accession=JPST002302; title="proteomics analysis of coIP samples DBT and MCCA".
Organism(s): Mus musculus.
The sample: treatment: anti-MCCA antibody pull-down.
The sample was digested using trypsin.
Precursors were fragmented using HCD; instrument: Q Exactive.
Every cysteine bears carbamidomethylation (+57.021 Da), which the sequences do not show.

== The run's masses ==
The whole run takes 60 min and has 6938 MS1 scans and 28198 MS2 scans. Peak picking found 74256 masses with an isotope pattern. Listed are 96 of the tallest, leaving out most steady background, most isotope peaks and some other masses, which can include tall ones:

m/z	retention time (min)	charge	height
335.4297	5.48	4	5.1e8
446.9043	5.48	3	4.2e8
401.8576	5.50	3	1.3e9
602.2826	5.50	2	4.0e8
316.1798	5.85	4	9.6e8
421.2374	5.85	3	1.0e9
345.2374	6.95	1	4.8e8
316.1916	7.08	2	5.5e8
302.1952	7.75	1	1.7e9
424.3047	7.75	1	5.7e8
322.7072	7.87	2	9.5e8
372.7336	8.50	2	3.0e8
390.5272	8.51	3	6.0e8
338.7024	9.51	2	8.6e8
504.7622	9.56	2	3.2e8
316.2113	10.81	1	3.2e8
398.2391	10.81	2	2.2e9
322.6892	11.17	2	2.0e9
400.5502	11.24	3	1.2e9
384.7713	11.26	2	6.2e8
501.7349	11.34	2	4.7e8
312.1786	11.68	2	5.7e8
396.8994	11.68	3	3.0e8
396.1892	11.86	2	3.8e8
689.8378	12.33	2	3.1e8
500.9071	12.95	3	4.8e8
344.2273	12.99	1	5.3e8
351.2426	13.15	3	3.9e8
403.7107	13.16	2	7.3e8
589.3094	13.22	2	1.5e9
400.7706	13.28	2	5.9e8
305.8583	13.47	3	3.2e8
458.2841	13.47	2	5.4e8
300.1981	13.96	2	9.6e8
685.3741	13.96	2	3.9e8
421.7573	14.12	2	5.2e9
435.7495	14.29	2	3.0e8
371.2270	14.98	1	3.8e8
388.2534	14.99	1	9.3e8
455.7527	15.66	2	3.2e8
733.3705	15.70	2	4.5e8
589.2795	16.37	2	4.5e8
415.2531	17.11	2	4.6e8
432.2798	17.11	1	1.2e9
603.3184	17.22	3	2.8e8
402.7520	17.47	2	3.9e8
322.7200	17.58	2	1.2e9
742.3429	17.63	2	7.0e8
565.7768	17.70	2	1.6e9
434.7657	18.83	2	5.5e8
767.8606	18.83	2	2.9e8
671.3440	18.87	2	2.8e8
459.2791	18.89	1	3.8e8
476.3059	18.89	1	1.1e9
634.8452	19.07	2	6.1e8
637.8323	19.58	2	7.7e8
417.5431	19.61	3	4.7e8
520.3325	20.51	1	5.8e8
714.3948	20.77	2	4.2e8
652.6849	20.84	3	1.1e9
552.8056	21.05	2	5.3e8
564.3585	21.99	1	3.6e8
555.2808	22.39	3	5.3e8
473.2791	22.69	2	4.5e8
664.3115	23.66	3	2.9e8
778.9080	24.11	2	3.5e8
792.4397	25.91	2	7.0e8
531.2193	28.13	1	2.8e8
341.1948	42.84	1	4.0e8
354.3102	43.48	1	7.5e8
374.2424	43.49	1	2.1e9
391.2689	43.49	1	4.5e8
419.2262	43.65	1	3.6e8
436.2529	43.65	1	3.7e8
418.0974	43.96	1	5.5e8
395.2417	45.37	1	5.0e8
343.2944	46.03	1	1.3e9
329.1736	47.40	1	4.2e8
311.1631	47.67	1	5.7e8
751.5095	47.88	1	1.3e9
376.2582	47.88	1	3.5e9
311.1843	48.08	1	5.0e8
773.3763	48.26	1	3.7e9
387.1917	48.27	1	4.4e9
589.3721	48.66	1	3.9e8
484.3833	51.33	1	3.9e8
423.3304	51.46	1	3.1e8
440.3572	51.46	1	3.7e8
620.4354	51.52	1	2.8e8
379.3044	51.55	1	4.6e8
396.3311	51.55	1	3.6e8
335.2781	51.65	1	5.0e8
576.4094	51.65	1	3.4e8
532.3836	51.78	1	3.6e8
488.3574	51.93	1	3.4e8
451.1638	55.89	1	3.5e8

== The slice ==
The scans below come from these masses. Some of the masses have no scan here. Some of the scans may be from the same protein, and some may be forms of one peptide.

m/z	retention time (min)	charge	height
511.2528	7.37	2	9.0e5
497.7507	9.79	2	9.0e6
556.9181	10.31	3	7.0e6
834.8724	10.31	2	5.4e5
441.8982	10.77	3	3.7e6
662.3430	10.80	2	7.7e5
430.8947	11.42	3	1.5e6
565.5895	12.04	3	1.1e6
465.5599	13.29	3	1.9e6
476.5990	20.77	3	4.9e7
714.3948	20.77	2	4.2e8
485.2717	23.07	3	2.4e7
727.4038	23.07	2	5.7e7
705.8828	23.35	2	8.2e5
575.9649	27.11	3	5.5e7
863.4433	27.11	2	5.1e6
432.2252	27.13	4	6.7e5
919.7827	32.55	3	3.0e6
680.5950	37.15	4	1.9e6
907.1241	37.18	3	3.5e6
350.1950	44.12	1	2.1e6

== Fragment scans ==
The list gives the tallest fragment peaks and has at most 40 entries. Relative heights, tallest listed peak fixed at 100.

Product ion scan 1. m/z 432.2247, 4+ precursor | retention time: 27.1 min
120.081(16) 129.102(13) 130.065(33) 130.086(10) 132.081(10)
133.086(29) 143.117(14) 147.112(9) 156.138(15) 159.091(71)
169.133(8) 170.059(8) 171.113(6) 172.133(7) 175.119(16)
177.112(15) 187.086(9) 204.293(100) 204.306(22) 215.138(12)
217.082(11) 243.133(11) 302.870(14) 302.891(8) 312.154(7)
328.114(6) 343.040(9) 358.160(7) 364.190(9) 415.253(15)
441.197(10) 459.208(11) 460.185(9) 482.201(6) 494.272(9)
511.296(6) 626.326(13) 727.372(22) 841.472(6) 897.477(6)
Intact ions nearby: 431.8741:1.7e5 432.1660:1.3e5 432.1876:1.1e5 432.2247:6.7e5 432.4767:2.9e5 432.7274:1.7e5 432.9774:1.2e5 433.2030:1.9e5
Ions assigned:
mz,ion
129.102,y1-18
130.086,y1-17
147.112,y1
159.091,Imm-W
215.138,a2
243.133,b2
358.160,b3
364.190,y6^2+
441.197,b4-18
459.208,b4
482.201,int. TDQH
494.272,y4-17
511.296,y4
626.326,y5
727.372,y6
897.477,y8
Matches: {"LEDTLWAGLTDQHVK": 0.99}

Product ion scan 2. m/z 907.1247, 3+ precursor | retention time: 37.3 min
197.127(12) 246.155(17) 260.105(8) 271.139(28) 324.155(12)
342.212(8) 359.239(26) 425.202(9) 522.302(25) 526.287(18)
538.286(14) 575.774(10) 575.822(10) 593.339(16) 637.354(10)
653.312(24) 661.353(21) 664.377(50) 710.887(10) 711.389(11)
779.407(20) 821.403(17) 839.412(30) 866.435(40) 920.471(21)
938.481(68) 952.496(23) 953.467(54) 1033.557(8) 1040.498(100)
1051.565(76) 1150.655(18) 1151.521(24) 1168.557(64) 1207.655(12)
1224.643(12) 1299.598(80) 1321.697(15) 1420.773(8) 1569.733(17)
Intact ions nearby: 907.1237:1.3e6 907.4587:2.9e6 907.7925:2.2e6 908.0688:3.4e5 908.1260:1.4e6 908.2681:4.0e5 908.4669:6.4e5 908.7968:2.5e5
Ions assigned:
mz,ion
197.127,b2
246.155,y2
260.105,int. MQ
271.139,int. VGN
324.155,int. PPE
342.212,y3-17
359.239,y3
425.202,int. PPET
522.302,y4
538.286,int. PPETI
575.774,y11-18^2+
593.339,y5
637.354,b6
653.312,int. PPETID
664.377,y6
779.407,y7
821.403,b8-18
839.412,b8
866.435,y8
920.471,b9-18
938.481,b9
953.467,y9
1033.557,b10-18
1040.498,y10
1051.565,b10
1151.521,y11-17
1168.557,y11
1207.655,b12
1299.598,y12
1321.697,b13
1420.773,b14
1569.733,y15
Matches: {"VPPETIDSVIVGNVMQSSSDAAYLAR": 0.95}

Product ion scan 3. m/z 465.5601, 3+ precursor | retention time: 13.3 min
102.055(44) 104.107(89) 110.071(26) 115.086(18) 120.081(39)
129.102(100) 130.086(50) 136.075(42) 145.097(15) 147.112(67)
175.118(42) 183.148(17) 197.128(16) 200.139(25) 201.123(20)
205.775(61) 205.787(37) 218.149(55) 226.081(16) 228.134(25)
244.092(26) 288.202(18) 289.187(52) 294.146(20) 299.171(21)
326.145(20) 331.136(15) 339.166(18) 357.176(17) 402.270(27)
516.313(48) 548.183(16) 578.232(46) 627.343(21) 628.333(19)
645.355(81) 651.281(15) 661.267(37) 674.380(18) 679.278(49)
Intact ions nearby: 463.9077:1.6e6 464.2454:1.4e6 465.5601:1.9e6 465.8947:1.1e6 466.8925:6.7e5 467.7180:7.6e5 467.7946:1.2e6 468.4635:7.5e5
Ions assigned:
mz,ion
102.055,Imm-E
129.102,y1-18
130.086,y1-17
145.097,y3^2+
147.112,y1
183.148,a2
200.139,y2-18
201.123,y2-17
218.149,y2
226.081,int. EN-18
228.134,int. NL
244.092,int. EN
289.187,y3
299.171,int. NLA
339.166,int. ENL-18
357.176,int. ENL
402.270,y4
516.313,y5
578.232,b5
627.343,y6-18
628.333,y6-17
645.355,y6
651.281,a6
661.267,b6-18
679.278,b6
Matches: {"LPM[Dioxidation]GM[Oxidation]TAENLAAK": 0.80}

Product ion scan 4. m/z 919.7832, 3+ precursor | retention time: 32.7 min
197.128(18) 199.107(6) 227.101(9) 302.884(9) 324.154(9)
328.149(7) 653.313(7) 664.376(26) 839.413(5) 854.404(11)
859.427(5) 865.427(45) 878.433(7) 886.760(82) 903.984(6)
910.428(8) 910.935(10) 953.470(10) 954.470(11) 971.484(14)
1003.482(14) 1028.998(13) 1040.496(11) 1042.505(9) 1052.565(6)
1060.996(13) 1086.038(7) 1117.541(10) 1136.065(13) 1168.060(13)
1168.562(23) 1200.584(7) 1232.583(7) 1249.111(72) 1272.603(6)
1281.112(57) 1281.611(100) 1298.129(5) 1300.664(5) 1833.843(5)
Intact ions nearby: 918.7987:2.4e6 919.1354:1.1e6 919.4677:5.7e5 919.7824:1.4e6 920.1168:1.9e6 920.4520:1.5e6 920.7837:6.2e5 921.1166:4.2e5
Ions assigned: -
Matches: unassigned

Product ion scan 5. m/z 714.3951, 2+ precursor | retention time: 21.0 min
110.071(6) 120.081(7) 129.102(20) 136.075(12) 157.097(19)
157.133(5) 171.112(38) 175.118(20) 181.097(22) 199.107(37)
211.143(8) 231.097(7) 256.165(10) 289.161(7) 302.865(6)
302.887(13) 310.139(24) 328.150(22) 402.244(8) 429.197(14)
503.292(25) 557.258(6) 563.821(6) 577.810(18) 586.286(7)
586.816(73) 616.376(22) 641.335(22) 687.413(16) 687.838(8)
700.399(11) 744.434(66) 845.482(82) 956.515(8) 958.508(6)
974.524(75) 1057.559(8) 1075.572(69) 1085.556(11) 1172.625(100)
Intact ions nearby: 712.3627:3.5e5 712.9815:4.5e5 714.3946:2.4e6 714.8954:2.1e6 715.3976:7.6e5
Ions assigned:
mz,ion
129.102,a2
157.097,b2
171.112,int. PT-28
175.118,y1
181.097,int. PT-18
199.107,int. PT
231.097,int. TE
256.165,b3
289.161,y2
310.139,int. PTE-18
328.150,int. PTE
402.244,y3
429.197,int. PTET
503.292,y4
557.258,int. PTETGA
577.810,y11-18^2+
586.816,y11^2+
616.376,y5
687.413,y6
744.434,y7
845.482,y8
956.515,y9-18
974.524,y9
1057.559,y10-18
1075.572,y10
1172.625,y11
Matches: {"VGVPTETGALTLNR": 0.99}

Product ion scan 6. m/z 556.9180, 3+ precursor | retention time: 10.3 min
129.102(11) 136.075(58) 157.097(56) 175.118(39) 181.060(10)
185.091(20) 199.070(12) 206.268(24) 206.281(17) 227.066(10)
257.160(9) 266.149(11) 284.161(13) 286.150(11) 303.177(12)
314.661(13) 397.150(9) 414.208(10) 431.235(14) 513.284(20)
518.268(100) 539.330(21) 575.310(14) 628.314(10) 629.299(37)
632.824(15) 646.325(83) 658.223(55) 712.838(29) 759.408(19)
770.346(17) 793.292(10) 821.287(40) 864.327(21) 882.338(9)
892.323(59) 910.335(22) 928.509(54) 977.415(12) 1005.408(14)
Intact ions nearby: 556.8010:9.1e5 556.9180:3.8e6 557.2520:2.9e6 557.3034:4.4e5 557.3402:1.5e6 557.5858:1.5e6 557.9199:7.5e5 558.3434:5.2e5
Ions assigned:
mz,ion
136.075,Imm-Y
175.118,y1
227.066,b2-18
286.150,y2-17
303.177,y2
314.661,y5-18^2+
414.208,y3-17
431.235,y3
518.268,y4
575.310,y9^2+
628.314,y5-18
629.299,y5-17
632.824,y10^2+
646.325,y5
658.223,b5-18
712.838,y11^2+
759.408,y6
770.346,y12^2+
821.287,b6-18
882.338,a7
892.323,b7-18
910.335,b7
1005.408,b8-18
Matches: {"EDCDRYALQSQQR": 0.99}

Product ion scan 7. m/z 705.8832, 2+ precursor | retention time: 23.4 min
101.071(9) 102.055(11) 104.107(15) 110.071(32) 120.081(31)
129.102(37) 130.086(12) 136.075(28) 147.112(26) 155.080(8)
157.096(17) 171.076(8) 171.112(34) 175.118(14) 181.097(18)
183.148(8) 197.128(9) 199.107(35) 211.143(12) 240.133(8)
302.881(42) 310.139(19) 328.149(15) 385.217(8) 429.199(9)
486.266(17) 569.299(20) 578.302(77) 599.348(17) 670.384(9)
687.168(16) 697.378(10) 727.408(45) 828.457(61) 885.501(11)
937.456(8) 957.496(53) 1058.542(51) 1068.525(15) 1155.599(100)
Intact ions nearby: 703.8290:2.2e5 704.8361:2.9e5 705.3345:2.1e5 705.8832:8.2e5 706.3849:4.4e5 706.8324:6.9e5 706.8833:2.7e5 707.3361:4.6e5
Against scan 5, this peptide measures about 17.02 Da lighter. Shared peaks include that scan's b2 and y1. Moved by the same mass: scan 5's y3 to 385.217, y4 to 486.266, y5 to 599.348, y6 to 670.384, y7 to 727.408.
Ions assigned:
mz,ion
102.055,Imm-E
129.102,a2
157.096,b2
171.112,int. PT-28
175.118,y1
181.097,int. PT-18
197.128,int. VP
199.107,int. PT
310.139,int. PTE-18
328.149,int. PTE
385.217,y3
429.199,int. PTET
486.266,y4
569.299,y11-18^2+
578.302,y11^2+
599.348,y5
670.384,y6
727.408,y7
828.457,y8
957.496,y9
1058.542,y10
1155.599,y11
Matches: {"VGVPTETGALTLN[Ammonia-loss]R": 0.75}

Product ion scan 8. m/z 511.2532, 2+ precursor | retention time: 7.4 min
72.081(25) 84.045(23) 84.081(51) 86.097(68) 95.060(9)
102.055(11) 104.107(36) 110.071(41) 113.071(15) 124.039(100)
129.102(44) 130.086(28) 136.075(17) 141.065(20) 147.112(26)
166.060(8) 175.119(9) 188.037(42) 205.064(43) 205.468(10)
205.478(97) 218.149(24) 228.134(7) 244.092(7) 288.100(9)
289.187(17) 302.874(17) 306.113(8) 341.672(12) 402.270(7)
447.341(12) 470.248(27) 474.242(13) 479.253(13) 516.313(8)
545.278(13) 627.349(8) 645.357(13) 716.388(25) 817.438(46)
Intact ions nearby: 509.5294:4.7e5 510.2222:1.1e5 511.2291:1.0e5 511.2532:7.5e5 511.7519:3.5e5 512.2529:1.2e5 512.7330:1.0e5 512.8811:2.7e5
Ions assigned:
mz,ion
84.045,Imm-E-18
84.081,Imm-K-17
86.097,Imm-L/I
102.055,Imm-E
129.102,y1-18
130.086,y1-17
141.065,b2-64
147.112,y1
205.064,b2
218.149,y2
288.100,b3-18
289.187,y3
306.113,b3
402.270,y4
479.253,parent-64^2+
516.313,y5
627.349,y6-18
645.357,y6
716.388,y7
817.438,y8
Matches: {"GM[Oxidation]TAENLAAK": 0.99}

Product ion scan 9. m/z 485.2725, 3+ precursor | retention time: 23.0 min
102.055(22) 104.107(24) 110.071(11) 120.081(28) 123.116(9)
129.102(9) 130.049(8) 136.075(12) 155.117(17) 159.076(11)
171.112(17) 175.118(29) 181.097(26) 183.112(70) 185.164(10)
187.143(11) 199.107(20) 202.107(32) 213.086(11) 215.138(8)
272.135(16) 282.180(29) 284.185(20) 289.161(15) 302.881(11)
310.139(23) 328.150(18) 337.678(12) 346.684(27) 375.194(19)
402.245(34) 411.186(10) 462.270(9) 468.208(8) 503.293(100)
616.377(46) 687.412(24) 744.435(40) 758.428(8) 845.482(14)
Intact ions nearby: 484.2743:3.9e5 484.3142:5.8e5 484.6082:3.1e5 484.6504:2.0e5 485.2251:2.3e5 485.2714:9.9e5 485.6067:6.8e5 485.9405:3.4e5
Compared with scan 5, this peptide measures about 26.02 Da heavier. The peaks in common include that scan's y1, y2, y3, y4, y5, y6, y7 and y8. Shifted by that mass: that scan's b2 to 183.112, b3 to 282.180.
Ions assigned:
mz,ion
102.055,Imm-E
155.117,a2
159.076,int. TG
171.112,int. PT-28
175.118,y1
181.097,int. PT-18
183.112,b2
187.143,int. LT-28
199.107,int. PT
215.138,int. LT
272.135,y2-17
282.180,b3
289.161,y2
310.139,int. PTE-18
328.150,int. PTE
402.245,y3
462.270,b5-18
503.293,y4
616.377,y5
687.412,y6
744.435,y7
845.482,y8
Matches: {"[Delta:H(2)C(2)]-VGVPTETGALTLNR": 0.85}

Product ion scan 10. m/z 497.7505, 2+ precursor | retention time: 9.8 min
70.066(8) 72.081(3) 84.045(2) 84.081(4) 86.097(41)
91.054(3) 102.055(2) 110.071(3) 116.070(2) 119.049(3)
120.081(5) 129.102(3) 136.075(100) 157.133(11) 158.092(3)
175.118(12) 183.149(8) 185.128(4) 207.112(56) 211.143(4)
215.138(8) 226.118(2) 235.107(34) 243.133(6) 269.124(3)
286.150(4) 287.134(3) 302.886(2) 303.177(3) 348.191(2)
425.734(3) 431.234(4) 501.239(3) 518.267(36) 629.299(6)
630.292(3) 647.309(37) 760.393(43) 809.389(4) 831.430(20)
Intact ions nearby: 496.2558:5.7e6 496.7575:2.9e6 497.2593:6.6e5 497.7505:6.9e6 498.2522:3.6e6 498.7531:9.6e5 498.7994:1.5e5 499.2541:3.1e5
Compared with scan 6, this peptide measures about 674.25 Da lighter. Shared peaks include that scan's y1, y2, y3 and y4.
Ions assigned:
mz,ion
84.045,Imm-Q-17
86.097,Imm-L/I
136.075,Imm-Y
157.133,int. AL-28
158.092,y1-17
175.118,y1
185.128,int. AL
207.112,a2
215.138,int. LQ[Deamidated]-28
235.107,b2
243.133,int. LQ[Deamidated]
286.150,y2-17
303.177,y2
348.191,b3
431.234,y3
501.239,y4-17
518.267,y4
629.299,y5-18
647.309,y5
760.393,y6
831.430,y7
Matches: {"YALQ[Deamidated]SQQR": 0.99}

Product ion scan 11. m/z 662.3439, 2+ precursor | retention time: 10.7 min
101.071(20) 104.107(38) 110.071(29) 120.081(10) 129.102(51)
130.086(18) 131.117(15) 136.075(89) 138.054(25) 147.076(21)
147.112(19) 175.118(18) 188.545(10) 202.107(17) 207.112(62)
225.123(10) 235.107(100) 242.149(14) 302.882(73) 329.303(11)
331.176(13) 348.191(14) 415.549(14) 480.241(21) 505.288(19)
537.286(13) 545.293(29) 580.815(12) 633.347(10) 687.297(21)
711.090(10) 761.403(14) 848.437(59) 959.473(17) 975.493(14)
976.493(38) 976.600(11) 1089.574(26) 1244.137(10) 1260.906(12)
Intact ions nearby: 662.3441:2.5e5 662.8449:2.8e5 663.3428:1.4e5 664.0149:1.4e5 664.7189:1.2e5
Relative to scan 10, this peptide measures about 329.19 Da heavier. The peaks in common include scan 10's b2 and b3. Shifted by that mass: scan 10's y5 to 976.493 (y7 here), y6 to 1089.574 (y8 here).
Ions assigned:
mz,ion
101.071,Imm-Q
129.102,y1-18
130.086,y1-17
136.075,Imm-Y
147.112,y1
207.112,a2
235.107,b2
242.149,int. LQ
331.176,y2-18
348.191,b3
480.241,y7-17^2+
505.288,y3
545.293,y8^2+
580.815,y9^2+
633.347,y4
761.403,y5
848.437,y6
959.473,y7-17
975.493,b8
976.493,y7
1089.574,y8
Matches: {"YALQSQQRW[Oxidation]K": 0.90}

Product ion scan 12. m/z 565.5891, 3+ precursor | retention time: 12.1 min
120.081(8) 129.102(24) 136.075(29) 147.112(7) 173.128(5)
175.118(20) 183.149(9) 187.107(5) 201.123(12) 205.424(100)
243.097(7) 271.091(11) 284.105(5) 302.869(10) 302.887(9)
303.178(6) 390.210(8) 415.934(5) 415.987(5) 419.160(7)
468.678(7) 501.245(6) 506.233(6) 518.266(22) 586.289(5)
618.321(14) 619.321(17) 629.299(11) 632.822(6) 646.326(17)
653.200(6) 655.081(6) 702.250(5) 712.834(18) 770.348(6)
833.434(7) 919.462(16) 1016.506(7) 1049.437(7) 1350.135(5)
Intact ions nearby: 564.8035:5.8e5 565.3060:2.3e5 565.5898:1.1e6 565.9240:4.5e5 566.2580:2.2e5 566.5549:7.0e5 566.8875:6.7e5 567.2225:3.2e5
Relative to scan 6, the neutral mass is about 26.01 Da heavier. The peaks in common include that scan's y1, y2, y4, y5, y10^2+, y11^2+ and y12^2+.
Ions assigned:
mz,ion
136.075,Imm-Y
175.118,y1
243.097,a2
271.091,b2
303.178,y2
468.678,b7^2+
501.245,y4-17
506.233,int. DRYA
518.266,y4
629.299,y5-17
632.822,y10^2+
646.326,y5
702.250,b5
712.834,y11^2+
770.348,y12^2+
1049.437,b8
Matches: {"[Delta:H(2)C(2)]-EDCDRYALQSQQR": 0.85}

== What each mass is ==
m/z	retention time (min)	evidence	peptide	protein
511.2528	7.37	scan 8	GM[Oxidation]TAENLAAK	Acaa2
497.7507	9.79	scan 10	YALQ[Deamidated]SQQR	Acaa2
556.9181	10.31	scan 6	EDCDRYALQSQQR	Acaa2
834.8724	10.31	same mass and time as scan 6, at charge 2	EDCDRYALQSQQR	Acaa2
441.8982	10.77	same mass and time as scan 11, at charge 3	YALQSQQRW[Oxidation]K	Acaa2
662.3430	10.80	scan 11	YALQSQQRW[Oxidation]K	Acaa2
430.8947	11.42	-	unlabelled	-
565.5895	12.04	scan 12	[Delta:H(2)C(2)]-EDCDRYALQSQQR	Acaa2
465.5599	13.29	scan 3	LPM[Dioxidation]GM[Oxidation]TAENLAAK (uncertain)	Acaa2, if the peptide is right
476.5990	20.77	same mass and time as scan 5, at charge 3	VGVPTETGALTLNR	Acaa2
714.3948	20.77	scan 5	VGVPTETGALTLNR	Acaa2
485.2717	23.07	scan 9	[Delta:H(2)C(2)]-VGVPTETGALTLNR	Acaa2
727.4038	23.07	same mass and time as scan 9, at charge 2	[Delta:H(2)C(2)]-VGVPTETGALTLNR	Acaa2
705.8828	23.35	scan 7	VGVPTETGALTLN[Ammonia-loss]R (uncertain)	Acaa2, if the peptide is right
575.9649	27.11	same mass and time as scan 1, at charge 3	LEDTLWAGLTDQHVK	Acaa2
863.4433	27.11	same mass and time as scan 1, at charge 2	LEDTLWAGLTDQHVK	Acaa2
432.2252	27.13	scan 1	LEDTLWAGLTDQHVK	Acaa2
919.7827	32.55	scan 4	unlabelled	-
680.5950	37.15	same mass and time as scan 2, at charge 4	VPPETIDSVIVGNVMQSSSDAAYLAR	Acaa2
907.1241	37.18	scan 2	VPPETIDSVIVGNVMQSSSDAAYLAR	Acaa2
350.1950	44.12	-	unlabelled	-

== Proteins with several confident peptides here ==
- Scans 1, 2, 5, 6, 8, 9, 10, 11 and 12: 7 peptides of 3-ketoacyl-CoA thiolase, mitochondrial (Acaa2, Q8BWT1). These scans cover residues 46-71, 77-90, 144-158, 162-171 and 177-191 of its 397 residues. Scans 3 and 7 may belong here too.